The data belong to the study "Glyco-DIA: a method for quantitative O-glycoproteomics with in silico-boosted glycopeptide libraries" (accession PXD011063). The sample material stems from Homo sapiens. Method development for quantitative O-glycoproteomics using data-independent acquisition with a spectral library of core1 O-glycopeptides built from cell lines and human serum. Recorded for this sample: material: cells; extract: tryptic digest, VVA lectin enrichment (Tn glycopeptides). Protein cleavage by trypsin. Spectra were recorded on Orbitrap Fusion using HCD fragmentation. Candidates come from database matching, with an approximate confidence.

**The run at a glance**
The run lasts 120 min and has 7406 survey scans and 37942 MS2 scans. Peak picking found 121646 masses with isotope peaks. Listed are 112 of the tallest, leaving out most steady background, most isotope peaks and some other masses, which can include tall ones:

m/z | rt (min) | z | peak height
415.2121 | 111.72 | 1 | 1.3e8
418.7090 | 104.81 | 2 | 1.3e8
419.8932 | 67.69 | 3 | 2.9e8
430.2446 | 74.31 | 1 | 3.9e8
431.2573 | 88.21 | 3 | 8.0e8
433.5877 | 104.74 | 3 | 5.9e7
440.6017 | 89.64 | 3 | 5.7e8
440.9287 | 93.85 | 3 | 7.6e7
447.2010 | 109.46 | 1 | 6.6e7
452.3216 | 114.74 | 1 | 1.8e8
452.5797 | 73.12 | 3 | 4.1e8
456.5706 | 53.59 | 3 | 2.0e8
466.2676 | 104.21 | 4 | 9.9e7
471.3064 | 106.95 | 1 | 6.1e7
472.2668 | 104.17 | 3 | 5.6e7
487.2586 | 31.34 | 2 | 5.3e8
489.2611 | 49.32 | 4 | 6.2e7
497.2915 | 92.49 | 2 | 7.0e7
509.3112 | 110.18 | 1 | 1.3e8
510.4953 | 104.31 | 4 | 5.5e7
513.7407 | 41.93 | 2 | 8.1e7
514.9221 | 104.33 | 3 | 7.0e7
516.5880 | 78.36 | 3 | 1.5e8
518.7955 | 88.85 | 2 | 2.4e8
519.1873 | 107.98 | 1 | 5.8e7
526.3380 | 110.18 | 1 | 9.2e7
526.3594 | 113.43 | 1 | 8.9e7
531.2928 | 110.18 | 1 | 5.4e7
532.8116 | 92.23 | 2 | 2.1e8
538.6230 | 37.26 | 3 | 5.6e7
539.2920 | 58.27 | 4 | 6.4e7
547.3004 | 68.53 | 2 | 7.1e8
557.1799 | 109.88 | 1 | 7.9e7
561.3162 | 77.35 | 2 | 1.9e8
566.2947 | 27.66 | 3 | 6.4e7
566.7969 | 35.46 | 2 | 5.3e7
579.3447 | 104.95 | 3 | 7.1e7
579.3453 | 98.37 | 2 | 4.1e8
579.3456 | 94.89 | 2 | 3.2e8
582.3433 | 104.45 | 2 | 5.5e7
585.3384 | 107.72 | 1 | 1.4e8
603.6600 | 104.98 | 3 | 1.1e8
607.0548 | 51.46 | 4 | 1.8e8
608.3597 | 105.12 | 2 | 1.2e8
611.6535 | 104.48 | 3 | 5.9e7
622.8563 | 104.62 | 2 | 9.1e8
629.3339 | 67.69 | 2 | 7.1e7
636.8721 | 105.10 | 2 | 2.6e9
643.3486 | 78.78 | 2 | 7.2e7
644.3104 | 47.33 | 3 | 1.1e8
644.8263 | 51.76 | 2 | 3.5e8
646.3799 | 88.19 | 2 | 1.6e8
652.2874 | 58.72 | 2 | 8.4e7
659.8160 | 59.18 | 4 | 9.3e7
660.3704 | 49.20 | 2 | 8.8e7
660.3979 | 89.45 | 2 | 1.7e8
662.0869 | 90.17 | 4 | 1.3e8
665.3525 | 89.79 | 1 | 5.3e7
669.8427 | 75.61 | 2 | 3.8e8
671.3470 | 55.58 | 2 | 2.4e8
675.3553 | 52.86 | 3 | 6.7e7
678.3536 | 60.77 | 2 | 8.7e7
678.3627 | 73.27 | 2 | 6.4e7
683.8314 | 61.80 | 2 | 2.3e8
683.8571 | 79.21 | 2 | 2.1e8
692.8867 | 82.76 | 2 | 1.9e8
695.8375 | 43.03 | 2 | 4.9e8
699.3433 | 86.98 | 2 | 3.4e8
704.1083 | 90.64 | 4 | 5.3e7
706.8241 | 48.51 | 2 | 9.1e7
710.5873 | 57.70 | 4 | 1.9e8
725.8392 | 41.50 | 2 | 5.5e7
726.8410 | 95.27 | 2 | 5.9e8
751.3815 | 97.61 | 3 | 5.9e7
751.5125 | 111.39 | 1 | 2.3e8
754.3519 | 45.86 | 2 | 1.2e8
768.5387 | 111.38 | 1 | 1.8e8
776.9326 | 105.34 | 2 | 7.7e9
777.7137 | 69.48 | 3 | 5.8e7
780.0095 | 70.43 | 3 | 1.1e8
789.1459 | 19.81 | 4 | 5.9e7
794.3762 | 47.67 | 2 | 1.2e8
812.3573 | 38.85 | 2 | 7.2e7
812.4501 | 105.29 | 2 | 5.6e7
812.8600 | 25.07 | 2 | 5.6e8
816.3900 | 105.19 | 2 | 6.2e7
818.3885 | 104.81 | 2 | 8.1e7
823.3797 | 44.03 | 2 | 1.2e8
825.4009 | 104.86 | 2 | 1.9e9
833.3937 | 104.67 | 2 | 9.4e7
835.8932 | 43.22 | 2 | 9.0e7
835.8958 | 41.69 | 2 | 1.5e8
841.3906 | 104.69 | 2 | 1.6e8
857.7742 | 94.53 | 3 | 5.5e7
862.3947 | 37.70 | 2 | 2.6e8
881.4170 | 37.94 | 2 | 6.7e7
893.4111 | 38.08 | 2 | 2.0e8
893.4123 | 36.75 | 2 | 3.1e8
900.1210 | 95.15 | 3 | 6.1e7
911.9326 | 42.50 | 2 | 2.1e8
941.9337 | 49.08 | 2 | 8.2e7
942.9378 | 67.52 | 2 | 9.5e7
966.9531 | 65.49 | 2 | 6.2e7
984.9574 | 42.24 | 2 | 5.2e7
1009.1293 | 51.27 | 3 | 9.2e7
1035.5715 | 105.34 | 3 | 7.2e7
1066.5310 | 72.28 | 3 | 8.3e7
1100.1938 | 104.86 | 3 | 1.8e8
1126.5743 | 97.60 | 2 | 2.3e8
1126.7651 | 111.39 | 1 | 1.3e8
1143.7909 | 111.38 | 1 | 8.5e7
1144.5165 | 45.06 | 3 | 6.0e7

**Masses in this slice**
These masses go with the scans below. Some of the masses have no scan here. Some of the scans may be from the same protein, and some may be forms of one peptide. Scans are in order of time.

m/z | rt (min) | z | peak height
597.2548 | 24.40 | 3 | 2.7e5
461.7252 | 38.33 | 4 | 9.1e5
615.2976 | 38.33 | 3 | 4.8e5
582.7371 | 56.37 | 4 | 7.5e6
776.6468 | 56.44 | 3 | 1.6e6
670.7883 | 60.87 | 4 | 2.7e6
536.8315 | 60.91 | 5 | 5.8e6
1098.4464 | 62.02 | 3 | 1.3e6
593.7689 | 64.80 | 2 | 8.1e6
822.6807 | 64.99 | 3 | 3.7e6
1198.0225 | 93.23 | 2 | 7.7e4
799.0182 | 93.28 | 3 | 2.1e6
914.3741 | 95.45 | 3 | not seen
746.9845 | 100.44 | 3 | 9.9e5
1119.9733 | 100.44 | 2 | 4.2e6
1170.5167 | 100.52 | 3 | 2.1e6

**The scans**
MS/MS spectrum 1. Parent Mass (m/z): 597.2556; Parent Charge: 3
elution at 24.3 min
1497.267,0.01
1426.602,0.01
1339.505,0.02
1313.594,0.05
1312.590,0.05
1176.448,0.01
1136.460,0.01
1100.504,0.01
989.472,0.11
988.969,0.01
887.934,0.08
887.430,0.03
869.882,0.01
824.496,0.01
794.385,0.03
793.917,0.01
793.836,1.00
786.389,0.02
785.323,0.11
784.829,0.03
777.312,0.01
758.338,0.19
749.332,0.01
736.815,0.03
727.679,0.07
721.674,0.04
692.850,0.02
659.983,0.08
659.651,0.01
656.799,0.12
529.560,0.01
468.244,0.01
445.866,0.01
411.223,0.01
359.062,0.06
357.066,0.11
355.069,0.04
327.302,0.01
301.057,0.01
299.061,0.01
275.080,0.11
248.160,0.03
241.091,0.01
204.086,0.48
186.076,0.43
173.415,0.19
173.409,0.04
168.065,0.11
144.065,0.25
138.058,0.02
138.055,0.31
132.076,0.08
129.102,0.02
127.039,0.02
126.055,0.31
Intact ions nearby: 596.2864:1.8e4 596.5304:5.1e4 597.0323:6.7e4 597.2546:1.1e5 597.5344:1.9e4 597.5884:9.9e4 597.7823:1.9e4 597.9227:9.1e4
Top hit: NC(+57.02)PDRTC(+57.02)QSGYTK, carrying O-linked sugar of composition HexNAc1 (+203.079 Da) at an undetermined site (confidence 90%)
From: Low-density lipoprotein receptor-related protein 2 (LRP2, P98164)
Matched peaks: y2 (248.160); y3 (411.223); y4 (468.244); y9 (1100.504); y11 (1312.590); y11 2+ (656.799); y12 2+ (736.815); b2 (275.080); b10 (1176.448); b11 (1339.505); y1-H2O (129.102); oxonium HexNAc fragment (138.055); oxonium HexNAc fragment (144.065); oxonium HexNAc-2H2O (168.065); oxonium HexNAc-H2O (186.076); oxonium HexNAc (204.086); Y0 3+ (529.560); Y0 2+ (793.836); y11 M+1 (1313.594)

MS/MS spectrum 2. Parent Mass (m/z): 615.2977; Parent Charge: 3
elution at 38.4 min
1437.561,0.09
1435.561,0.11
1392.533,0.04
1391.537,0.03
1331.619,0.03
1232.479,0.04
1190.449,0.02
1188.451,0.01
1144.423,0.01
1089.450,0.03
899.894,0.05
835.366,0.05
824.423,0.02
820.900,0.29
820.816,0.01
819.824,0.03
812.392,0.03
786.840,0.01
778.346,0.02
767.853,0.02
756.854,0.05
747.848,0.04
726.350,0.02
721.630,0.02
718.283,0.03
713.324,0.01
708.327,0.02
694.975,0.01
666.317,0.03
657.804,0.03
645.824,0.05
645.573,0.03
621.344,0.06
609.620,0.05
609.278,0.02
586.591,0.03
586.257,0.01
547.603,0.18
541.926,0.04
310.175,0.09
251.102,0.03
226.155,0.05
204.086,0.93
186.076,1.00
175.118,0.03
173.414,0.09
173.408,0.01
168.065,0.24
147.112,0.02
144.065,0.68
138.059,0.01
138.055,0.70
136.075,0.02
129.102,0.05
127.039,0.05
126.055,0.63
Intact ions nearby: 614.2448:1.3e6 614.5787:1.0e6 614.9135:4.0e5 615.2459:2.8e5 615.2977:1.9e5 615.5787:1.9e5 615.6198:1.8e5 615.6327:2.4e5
Top hit: KPTPKPC(+57.02)TEYEYK, carrying O-linked sugar of composition HexNAc1 (+203.079 Da) at an undetermined site (confidence 90%)
From: Low-density lipoprotein receptor-related protein 2 (LRP2, P98164)
Matched peaks: y1 (147.112); y2 (310.175); y8 (1089.450); y9 2+ (609.278); y10 2+ (657.804); y11 2+ (708.327); y12 2+ (756.854); b2 (226.155); b11 (1331.619); b11 2+ (666.317); b12 2+ (747.848); y1-H2O (129.102); oxonium HexNAc fragment (138.055); oxonium HexNAc fragment (144.065); oxonium HexNAc-2H2O (168.065); oxonium HexNAc-H2O (186.076); oxonium HexNAc (204.086); Y0 3+ (547.603); Y0 2+ (820.900); internal PKPC(+57.02)TE (713.324); imm. Y (136.075)

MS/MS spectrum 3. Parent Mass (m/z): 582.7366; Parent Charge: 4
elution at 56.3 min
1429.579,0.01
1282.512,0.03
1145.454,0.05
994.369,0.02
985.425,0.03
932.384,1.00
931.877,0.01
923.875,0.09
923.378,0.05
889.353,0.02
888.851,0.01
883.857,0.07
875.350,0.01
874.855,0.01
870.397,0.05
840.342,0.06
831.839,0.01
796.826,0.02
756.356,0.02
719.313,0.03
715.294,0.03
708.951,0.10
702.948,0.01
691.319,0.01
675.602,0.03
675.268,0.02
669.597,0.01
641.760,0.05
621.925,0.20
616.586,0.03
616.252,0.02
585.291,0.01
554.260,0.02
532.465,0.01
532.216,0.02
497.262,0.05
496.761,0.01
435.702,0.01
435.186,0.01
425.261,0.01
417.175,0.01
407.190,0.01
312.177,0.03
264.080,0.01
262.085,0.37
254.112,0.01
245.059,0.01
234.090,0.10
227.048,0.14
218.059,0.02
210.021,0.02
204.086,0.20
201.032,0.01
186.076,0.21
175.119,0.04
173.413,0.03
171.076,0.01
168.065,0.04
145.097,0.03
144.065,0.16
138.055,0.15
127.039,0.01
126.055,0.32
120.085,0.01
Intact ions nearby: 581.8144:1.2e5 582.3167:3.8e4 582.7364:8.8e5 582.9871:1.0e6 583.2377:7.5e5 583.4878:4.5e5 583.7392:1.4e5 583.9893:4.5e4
Top hit: TC(+57.02)PSSYFHC(+57.02)DNGNC(+57.02)IHR plus O-linked sugar of composition HexNAc1 (+203.079 Da), site not determined (confidence 90%)
From: Low-density lipoprotein receptor-related protein 2 (LRP2, P98164)
Matched peaks: y1 (175.119); y2 (312.177); y3 (425.261); y4 (585.291); y6 (756.356); y7 (870.397); y7 2+ (435.702); y8 (985.425); y9 (1145.454); y10 (1282.512); y10 2+ (641.760); y11 (1429.579); y11 2+ (715.294); y12 2+ (796.826); y13 2+ (840.342); y14 2+ (883.857); y15 2+ (932.384); y15 3+ (621.925); y16 3+ (675.268); b2 (262.085); y14-H2O 2+ (874.855); y14-NH3 2+ (875.350); y15-H2O 2+ (923.378); y15-NH3 2+ (923.875); a2 (234.090); oxonium HexNAc fragment (138.055); oxonium HexNAc fragment (144.065); oxonium HexNAc-2H2O (168.065); oxonium HexNAc-H2O (186.076); oxonium HexNAc (204.086); Y0 3+ (708.951); internal PSSY (435.186); internal PSSYFH (719.313); y16 3+ M+1 (675.602)

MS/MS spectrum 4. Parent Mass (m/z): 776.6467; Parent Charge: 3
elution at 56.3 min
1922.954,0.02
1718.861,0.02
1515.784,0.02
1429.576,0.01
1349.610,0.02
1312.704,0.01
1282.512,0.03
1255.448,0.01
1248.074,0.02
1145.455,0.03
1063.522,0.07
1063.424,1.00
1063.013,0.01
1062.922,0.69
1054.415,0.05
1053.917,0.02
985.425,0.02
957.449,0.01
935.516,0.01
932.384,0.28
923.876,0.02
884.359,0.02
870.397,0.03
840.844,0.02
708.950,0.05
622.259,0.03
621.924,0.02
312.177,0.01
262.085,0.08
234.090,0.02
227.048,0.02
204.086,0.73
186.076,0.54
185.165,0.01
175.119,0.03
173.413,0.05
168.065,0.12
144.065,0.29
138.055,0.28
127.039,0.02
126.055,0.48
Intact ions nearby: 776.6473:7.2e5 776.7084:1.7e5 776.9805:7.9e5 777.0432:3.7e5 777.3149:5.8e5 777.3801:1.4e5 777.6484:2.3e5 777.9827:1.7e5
Top hit: TC(+57.02)PSSYFHC(+57.02)DNGNC(+57.02)IHR + O-linked sugar of composition HexNAc1 (+203.079 Da) (site open) (confidence 90%)
From: Low-density lipoprotein receptor-related protein 2 (LRP2, P98164)
Matched peaks: y1 (175.119); y2 (312.177); y7 (870.397); y8 (985.425); y9 (1145.455); y10 (1282.512); y11 (1429.576); y15 2+ (932.384); y15 3+ (621.924); b2 (262.085); b10 (1255.448); y15-NH3 2+ (923.876); a2 (234.090); oxonium HexNAc fragment (138.055); oxonium HexNAc fragment (144.065); oxonium HexNAc-2H2O (168.065); oxonium HexNAc-H2O (186.076); oxonium HexNAc (204.086); Y0 3+ (708.950); Y0 2+ (1062.922); y15 3+ M+1 (622.259); Y0 2+ M+1 (1063.424)

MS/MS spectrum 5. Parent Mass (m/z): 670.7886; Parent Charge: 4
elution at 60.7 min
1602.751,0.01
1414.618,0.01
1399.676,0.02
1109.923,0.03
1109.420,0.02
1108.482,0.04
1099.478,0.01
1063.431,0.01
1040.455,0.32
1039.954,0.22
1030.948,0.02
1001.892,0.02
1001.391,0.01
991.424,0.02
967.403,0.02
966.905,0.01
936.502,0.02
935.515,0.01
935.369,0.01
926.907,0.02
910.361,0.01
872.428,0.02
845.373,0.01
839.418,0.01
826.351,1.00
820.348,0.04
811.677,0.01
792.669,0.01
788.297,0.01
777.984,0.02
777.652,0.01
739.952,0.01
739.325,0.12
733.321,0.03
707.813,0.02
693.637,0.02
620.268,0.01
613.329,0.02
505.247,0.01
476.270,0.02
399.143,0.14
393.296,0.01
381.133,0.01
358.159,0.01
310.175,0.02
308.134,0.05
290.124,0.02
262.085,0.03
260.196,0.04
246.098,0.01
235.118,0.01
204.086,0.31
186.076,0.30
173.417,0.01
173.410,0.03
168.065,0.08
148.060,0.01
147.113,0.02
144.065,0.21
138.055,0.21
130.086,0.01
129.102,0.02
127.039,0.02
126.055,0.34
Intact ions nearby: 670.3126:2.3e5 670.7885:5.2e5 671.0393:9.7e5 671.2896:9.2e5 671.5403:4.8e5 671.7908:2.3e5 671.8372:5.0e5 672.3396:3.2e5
Top hit: TC(+57.02)HPEYFQC(+57.02)TSGHC(+57.02)VHSELK + O-linked sugar of composition HexNAc1 (+203.079 Da) (site open) (confidence 90%)
From: Low-density lipoprotein receptor-related protein 2 (LRP2, P98164)
Matched peaks: y1 (147.113); y2 (260.196); y4 (476.270); y5 (613.329); y7 (872.428); y8 2+ (505.247); y12 (1414.618); y12 2+ (707.813); y14 2+ (845.373); y15 2+ (926.907); y16 2+ (991.424); y17 2+ (1039.954); y17 3+ (693.637); y18 2+ (1108.482); y18 3+ (739.325); y19 3+ (792.669); b2 (262.085); b3 (399.143); b6 (788.297); b7 (935.369); b8 (1063.431); b16 2+ (1001.391); b18 2+ (1109.420); b18 3+ (739.952); b19 3+ (777.652); y1-H2O (129.102); y1-NH3 (130.086); y17-H2O 2+ (1030.948); y18-H2O 2+ (1099.478); b3-H2O (381.133); oxonium HexNAc fragment (138.055); oxonium HexNAc fragment (144.065); oxonium HexNAc-2H2O (168.065); oxonium HexNAc-H2O (186.076); oxonium HexNAc (204.086); Y0 3+ (826.351); internal HP (235.118); b19 3+ M+1 (777.984); b16 2+ M+1 (1001.892); y17 2+ M+1 (1040.455); b18 2+ M+1 (1109.923)

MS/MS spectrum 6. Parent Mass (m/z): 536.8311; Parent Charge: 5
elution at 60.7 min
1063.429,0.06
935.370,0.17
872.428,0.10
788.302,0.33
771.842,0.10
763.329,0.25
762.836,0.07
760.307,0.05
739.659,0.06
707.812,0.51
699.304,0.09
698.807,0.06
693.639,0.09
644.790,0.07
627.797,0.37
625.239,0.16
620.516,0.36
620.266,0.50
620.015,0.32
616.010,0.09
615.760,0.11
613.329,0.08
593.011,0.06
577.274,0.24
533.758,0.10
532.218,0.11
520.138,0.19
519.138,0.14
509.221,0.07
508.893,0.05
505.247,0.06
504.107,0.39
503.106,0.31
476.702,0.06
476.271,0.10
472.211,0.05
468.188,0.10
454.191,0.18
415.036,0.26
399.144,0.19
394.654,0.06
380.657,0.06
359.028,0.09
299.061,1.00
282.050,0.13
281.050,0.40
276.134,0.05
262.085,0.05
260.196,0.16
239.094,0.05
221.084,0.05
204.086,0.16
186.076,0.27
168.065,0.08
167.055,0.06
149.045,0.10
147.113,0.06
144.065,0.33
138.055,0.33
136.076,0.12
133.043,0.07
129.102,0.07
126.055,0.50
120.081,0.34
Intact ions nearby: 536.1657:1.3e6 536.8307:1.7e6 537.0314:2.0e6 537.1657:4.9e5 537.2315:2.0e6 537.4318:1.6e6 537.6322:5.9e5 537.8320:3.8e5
Top hit: TC(+57.02)HPEYFQC(+57.02)TSGHC(+57.02)VHSELK with O-linked sugar of composition HexNAc1 (+203.079 Da) (unlocalised) (confidence 90%)
From: Low-density lipoprotein receptor-related protein 2 (LRP2, P98164)
Matched peaks: y1 (147.113); y2 (260.196); y4 (476.271); y5 (613.329); y7 (872.428); y8 2+ (505.247); y9 2+ (533.758); y10 2+ (577.274); y11 2+ (627.797); y12 2+ (707.812); y12 3+ (472.211); y13 2+ (771.842); y17 3+ (693.639); b2 (262.085); b3 (399.144); b5 (625.239); b6 (788.302); b6 2+ (394.654); b7 (935.370); b7 2+ (468.188); b8 (1063.429); b8 2+ (532.218); y1-H2O (129.102); y12-H2O 2+ (698.807); y12-NH3 2+ (699.304); y13-H2O 2+ (762.836); y13-NH3 2+ (763.329); a6 (760.307); oxonium HexNAc fragment (138.055); oxonium HexNAc fragment (144.065); oxonium HexNAc-2H2O (168.065); oxonium HexNAc-H2O (186.076); oxonium HexNAc (204.086); Y0 4+ (620.015); internal FQ (276.134); imm. F (120.081); imm. C(cam) (133.043); imm. Y (136.076); Y0 4+ M+1 (620.266); Y0 4+ M+2 (620.516)

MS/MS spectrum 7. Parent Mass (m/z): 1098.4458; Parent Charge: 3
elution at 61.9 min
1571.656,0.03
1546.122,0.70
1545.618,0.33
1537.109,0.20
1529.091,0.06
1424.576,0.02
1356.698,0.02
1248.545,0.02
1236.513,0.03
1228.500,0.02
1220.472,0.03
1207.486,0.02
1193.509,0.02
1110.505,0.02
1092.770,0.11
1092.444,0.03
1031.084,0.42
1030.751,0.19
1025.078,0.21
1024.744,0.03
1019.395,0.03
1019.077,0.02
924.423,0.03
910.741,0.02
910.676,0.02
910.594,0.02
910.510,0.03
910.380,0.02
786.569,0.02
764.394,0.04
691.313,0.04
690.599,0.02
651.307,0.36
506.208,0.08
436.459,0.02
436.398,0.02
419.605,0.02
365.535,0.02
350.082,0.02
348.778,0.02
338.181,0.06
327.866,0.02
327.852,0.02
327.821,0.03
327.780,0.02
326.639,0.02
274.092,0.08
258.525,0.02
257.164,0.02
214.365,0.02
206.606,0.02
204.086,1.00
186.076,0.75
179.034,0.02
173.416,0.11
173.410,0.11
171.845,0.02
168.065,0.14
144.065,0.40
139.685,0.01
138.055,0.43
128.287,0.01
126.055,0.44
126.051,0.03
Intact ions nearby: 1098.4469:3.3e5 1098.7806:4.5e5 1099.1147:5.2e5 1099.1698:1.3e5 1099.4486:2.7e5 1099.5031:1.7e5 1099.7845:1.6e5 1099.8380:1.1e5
Top hit: unknown

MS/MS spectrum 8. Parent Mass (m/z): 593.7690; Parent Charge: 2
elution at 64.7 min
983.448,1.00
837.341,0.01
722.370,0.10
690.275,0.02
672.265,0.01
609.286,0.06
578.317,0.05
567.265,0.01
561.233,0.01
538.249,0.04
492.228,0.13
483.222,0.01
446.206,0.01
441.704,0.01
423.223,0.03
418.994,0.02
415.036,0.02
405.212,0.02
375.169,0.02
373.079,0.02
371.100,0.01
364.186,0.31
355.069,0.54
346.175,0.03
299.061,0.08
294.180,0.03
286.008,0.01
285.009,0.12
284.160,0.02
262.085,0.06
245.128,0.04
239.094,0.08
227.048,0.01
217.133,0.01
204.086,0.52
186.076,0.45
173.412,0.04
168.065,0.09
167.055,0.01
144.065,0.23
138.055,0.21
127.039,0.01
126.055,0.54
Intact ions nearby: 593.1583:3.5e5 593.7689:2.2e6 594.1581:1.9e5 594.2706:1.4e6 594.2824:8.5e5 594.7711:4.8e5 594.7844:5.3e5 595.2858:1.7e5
Top hit: T(+203.08)C(+57.02)LADEFK (confidence 90%)
From: Low-density lipoprotein receptor-related protein 2 (LRP2, P98164)
Matched peaks: y2 (294.180); y3 (423.223); y4 (538.249); y5 (609.286); y6 (722.370); y7 2+ (441.704); b2 (262.085); b3 (375.169); b4 (446.206); b5 (561.233); b6 (690.275); b7 (837.341); y3-H2O (405.212); b6-H2O (672.265); oxonium HexNAc fragment (138.055); oxonium HexNAc fragment (144.065); oxonium HexNAc-2H2O (168.065); oxonium HexNAc-H2O (186.076); oxonium HexNAc (204.086); Y0 2+ (492.228); Y0 (983.448)

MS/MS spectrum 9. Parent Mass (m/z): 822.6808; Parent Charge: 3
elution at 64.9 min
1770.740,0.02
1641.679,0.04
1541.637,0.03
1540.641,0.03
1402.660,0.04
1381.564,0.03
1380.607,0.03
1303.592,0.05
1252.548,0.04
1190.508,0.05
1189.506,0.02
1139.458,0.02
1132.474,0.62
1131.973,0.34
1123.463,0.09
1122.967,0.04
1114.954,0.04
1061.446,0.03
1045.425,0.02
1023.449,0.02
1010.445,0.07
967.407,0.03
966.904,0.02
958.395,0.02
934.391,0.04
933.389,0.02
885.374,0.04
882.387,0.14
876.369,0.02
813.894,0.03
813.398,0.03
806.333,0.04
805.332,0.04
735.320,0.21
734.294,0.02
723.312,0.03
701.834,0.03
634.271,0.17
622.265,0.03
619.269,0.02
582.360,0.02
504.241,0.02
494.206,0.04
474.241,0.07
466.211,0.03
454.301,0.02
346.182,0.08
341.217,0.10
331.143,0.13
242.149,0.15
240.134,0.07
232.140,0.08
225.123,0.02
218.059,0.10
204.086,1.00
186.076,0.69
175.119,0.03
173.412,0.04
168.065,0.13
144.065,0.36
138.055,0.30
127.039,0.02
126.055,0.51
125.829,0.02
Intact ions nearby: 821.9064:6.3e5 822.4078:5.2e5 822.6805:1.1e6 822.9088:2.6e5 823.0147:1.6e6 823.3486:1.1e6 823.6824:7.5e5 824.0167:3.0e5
Top hit: GC(+57.02)LYQTC(+57.02)QQNQFTC(+57.02)QNGR, carrying O-linked sugar of composition HexNAc1 (+203.079 Da) at an undetermined site (confidence 90%)
From: Low-density lipoprotein receptor-related protein 2 (LRP2, P98164)
Matched peaks: y1 (175.119); y2 (232.140); y3 (346.182); y4 (474.241); y5 (634.271); y6 (735.320); y7 (882.387); y8 (1010.445); y10 (1252.548); y11 (1380.607); y12 (1540.641); y13 (1641.679); y14 2+ (885.374); y15 2+ (966.904); y16 2+ (1023.449); b2 (218.059); b3 (331.143); b4 (494.206); b5 (622.265); b6 (723.312); b9 (1139.458); b11 (1381.564); y14-H2O 2+ (876.369); y15-NH3 2+ (958.395); a4 (466.211); oxonium HexNAc fragment (138.055); oxonium HexNAc fragment (144.065); oxonium HexNAc-2H2O (168.065); oxonium HexNAc-H2O (186.076); oxonium HexNAc (204.086); Y0 2+ (1131.973); y15 2+ M+1 (967.407); Y0 2+ M+1 (1132.474); y12 M+1 (1541.637)

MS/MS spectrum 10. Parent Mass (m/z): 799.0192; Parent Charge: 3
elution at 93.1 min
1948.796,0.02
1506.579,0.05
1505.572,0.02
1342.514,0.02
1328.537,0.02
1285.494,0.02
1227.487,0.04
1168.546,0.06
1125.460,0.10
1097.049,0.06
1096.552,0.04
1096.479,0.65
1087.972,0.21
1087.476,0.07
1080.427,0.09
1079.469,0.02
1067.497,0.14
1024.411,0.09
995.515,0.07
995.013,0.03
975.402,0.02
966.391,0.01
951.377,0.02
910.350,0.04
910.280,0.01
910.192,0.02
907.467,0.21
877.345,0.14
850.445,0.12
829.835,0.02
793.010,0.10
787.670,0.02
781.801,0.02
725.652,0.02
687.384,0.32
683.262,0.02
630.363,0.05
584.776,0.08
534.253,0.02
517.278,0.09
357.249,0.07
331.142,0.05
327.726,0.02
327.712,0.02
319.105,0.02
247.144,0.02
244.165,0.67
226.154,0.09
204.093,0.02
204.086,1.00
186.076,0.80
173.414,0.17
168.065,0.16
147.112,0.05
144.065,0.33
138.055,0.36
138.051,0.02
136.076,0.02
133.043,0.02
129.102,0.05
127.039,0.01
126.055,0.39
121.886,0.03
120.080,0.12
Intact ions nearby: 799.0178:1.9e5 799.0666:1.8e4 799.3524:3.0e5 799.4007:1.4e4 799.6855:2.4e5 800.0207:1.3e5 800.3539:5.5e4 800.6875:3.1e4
Top hit: RTC(+57.02)SENEFTC(+57.02)GYGLC(+57.02)IPK and O-linked sugar of composition HexNAc1 (+203.079 Da), position not fixed by the fragments (confidence 90%)
From: Low-density lipoprotein receptor-related protein 2 (LRP2, P98164)
Matched peaks: y1 (147.112); y2 (244.165); y3 (357.249); y4 (517.278); y5 (630.363); y6 (687.384); y7 (850.445); y8 (907.467); y9 (1067.497); y9 2+ (534.253); y10 (1168.546); y10 2+ (584.776); b7 (877.345); b8 (1024.411); b9 (1125.460); b10 (1285.494); b11 (1342.514); b12 (1505.572); b13 2+ (781.801); b16 (1948.796); y1-H2O (129.102); y2-H2O (226.154); b14-NH3 2+ (829.835); b16-NH3 2+ (966.391); oxonium HexNAc fragment (138.055); oxonium HexNAc fragment (144.065); oxonium HexNAc-2H2O (168.065); oxonium HexNAc-H2O (186.076); oxonium HexNAc (204.086); Y0 2+ (1096.479); internal TC(+57.02)G (319.105); internal GLC(+57.02) (331.142); imm. F (120.080); imm. C(cam) (133.043); imm. Y (136.076)

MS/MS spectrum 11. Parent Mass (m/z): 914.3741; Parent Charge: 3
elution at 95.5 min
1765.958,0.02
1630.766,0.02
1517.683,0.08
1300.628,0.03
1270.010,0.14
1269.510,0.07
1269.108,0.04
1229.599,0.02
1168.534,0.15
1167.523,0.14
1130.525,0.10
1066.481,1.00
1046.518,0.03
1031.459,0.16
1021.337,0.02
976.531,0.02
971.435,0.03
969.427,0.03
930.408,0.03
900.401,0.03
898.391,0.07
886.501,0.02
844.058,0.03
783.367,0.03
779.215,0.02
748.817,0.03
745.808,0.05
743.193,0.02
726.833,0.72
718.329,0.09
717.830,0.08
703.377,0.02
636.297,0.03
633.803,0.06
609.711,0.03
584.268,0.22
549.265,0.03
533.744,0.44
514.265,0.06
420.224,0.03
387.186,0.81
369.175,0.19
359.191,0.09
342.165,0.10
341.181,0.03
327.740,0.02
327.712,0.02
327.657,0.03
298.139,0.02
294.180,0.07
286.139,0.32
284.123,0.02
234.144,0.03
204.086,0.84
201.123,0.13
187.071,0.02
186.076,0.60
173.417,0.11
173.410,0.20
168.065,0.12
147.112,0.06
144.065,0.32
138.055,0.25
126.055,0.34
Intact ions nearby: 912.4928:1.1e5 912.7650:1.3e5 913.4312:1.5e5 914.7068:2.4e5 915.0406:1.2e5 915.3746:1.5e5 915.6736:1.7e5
Top hit: DC(+57.02)SDDADEIGC(+57.02)AVVTC(+57.02)QQGYFK with O-linked sugar of composition HexNAc1 (+203.079 Da) (unlocalised) (confidence 90%)
From: Low-density lipoprotein receptor-related protein 2 (LRP2, P98164)
Matched peaks: y1 (147.112); y2 (294.180); y4 (514.265); y7 (930.408); y8 (1031.459); y9 (1130.525); y10 (1229.599); y11 (1300.628); y13 (1517.683); y14 (1630.766); b7 (779.215); b9 (1021.337); oxonium HexNAc fragment (138.055); oxonium HexNAc fragment (144.065); oxonium HexNAc-2H2O (168.065); oxonium HexNAc-H2O (186.076); oxonium HexNAc (204.086); Y0 2+ (1269.510); Y0 2+ M+1 (1270.010)

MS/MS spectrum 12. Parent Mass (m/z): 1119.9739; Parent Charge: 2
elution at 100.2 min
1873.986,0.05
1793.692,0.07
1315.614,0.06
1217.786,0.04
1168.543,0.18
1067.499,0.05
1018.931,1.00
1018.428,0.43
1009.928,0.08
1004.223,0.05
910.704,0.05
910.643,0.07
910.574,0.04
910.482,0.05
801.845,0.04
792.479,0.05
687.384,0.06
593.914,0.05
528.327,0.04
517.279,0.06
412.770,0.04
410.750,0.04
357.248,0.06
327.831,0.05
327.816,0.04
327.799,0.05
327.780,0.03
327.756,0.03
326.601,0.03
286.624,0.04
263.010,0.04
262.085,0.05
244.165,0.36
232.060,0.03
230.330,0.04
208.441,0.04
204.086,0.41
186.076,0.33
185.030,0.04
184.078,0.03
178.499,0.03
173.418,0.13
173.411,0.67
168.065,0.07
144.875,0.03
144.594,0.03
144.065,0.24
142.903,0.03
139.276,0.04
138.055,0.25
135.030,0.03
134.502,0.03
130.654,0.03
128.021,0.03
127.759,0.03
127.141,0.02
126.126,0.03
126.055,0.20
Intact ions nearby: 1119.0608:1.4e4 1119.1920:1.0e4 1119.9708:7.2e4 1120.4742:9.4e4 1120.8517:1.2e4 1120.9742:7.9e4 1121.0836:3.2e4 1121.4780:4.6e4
Top hit: TC(+57.02)SENEFTC(+57.02)GYGLC(+57.02)IPK, carrying O-linked sugar of composition HexNAc1 (+203.079 Da) at an undetermined site (confidence 90%)
From: Low-density lipoprotein receptor-related protein 2 (LRP2, P98164)
Matched peaks: y2 (244.165); y3 (357.248); y4 (517.279); y6 (687.384); y9 (1067.499); y10 (1168.543); y11 (1315.614); b2 (262.085); oxonium HexNAc fragment (138.055); oxonium HexNAc fragment (144.065); oxonium HexNAc-2H2O (168.065); oxonium HexNAc-H2O (186.076); oxonium HexNAc (204.086); Y0 2+ (1018.428); Y0 2+ M+1 (1018.931)

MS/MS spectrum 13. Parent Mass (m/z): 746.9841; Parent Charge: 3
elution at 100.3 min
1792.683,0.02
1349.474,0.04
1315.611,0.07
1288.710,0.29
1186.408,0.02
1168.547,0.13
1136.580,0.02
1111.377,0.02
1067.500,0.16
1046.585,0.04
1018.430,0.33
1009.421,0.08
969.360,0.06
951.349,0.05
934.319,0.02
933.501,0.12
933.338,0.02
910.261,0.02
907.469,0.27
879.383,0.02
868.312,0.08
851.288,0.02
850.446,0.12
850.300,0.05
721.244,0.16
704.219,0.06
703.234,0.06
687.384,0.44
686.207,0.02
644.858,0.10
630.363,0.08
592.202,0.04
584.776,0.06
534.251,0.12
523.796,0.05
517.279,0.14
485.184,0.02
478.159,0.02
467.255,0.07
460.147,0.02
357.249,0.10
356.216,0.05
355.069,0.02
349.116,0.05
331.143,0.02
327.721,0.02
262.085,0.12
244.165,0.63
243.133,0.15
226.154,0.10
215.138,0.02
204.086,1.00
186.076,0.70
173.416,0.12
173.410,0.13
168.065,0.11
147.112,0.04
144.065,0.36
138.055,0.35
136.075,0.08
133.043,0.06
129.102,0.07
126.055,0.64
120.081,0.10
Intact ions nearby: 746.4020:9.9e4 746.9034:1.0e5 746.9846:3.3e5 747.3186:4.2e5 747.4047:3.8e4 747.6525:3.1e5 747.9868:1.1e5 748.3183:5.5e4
Top hit: TC(+57.02)SENEFTC(+57.02)GYGLC(+57.02)IPK + O-linked sugar of composition HexNAc1 (+203.079 Da) (site open) (confidence 90%)
From: Low-density lipoprotein receptor-related protein 2 (LRP2, P98164)
Matched peaks: y1 (147.112); y2 (244.165); y3 (357.249); y4 (517.279); y5 (630.363); y6 (687.384); y7 (850.446); y8 (907.469); y9 (1067.500); y9 2+ (534.251); y10 (1168.547); y10 2+ (584.776); y11 (1315.611); b2 (262.085); b3 (349.116); b4 (478.159); b5 (592.202); b6 (721.244); b7 (868.312); b8 (969.360); b10 (1186.408); b11 (1349.474); b15 (1792.683); y1-H2O (129.102); y2-H2O (226.154); y15-NH3 2+ (879.383); b4-H2O (460.147); b6-H2O (703.234); b6-NH3 (704.219); b7-H2O (850.300); b7-NH3 (851.288); b8-H2O (951.349); b9-H2O (1111.377); oxonium HexNAc fragment (138.055); oxonium HexNAc fragment (144.065); oxonium HexNAc-2H2O (168.065); oxonium HexNAc-H2O (186.076); oxonium HexNAc (204.086); Y0 2+ (1018.430); internal GLC(+57.02) (331.143); imm. F (120.081); imm. C(cam) (133.043); imm. Y (136.075)

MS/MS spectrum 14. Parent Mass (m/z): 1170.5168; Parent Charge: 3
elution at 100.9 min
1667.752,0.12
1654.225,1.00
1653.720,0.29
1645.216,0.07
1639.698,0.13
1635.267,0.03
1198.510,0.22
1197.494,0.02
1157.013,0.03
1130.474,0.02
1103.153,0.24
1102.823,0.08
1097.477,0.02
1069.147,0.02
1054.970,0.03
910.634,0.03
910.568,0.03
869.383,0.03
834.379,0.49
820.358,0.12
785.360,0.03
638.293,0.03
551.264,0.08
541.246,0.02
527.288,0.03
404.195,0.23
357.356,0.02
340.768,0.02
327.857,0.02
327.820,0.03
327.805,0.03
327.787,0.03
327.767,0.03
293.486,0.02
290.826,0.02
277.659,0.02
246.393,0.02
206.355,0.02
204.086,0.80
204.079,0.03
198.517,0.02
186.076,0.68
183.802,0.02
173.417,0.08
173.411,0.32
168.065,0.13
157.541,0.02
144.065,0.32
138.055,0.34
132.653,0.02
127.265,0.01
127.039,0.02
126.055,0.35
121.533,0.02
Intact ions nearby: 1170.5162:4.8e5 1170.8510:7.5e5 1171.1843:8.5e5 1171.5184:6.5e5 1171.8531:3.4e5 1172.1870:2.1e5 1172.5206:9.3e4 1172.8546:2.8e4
Top hit: no reliable match

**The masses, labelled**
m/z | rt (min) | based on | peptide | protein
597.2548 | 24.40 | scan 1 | NC(+57.02)PDRTC(+57.02)QSGYTK, carrying O-linked sugar of composition HexNAc1 (+203.079 Da) at an undetermined site | LRP2
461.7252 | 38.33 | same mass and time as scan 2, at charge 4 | KPTPKPC(+57.02)TEYEYK + O-linked sugar of composition HexNAc1 (+203.079 Da) (site open) | LRP2
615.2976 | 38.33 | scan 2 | KPTPKPC(+57.02)TEYEYK + O-linked sugar of composition HexNAc1 (+203.079 Da) (site open) | LRP2
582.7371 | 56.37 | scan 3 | TC(+57.02)PSSYFHC(+57.02)DNGNC(+57.02)IHR plus O-linked sugar of composition HexNAc1 (+203.079 Da), site not determined | LRP2
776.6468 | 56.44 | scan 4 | TC(+57.02)PSSYFHC(+57.02)DNGNC(+57.02)IHR + O-linked sugar of composition HexNAc1 (+203.079 Da) (site open) | LRP2
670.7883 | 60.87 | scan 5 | TC(+57.02)HPEYFQC(+57.02)TSGHC(+57.02)VHSELK with O-linked sugar of composition HexNAc1 (+203.079 Da) (unlocalised) | LRP2
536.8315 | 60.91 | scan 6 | TC(+57.02)HPEYFQC(+57.02)TSGHC(+57.02)VHSELK and O-linked sugar of composition HexNAc1 (+203.079 Da), position not fixed by the fragments | LRP2
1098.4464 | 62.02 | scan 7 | unlabelled | -
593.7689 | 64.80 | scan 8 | T(+203.08)C(+57.02)LADEFK | LRP2
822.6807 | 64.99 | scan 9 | GC(+57.02)LYQTC(+57.02)QQNQFTC(+57.02)QNGR plus O-linked sugar of composition HexNAc1 (+203.079 Da), site not determined | LRP2
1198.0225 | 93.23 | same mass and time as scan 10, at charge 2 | RTC(+57.02)SENEFTC(+57.02)GYGLC(+57.02)IPK + O-linked sugar of composition HexNAc1 (+203.079 Da) (site open) | LRP2
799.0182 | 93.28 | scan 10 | RTC(+57.02)SENEFTC(+57.02)GYGLC(+57.02)IPK, carrying O-linked sugar of composition HexNAc1 (+203.079 Da) at an undetermined site | LRP2
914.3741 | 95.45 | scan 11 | DC(+57.02)SDDADEIGC(+57.02)AVVTC(+57.02)QQGYFK, carrying O-linked sugar of composition HexNAc1 (+203.079 Da) at an undetermined site | LRP2
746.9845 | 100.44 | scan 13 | TC(+57.02)SENEFTC(+57.02)GYGLC(+57.02)IPK + O-linked sugar of composition HexNAc1 (+203.079 Da) (site open) | LRP2
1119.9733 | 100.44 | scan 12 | TC(+57.02)SENEFTC(+57.02)GYGLC(+57.02)IPK with O-linked sugar of composition HexNAc1 (+203.079 Da); the site is not settled | LRP2
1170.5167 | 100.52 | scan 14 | unlabelled | -

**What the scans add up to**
- Scans 1, 2, 3, 4, 5, 6, 8, 9, 10, 11, 12 and 13: 9 peptides of Low-density lipoprotein receptor-related protein 2 (LRP2, P98164). These scans cover residues 52-73, 1270-1286, 2816-2828, 2905-2912, 2991-3008, 3026-3043, 3797-3816 and 3922-3934 of its 4655 residues.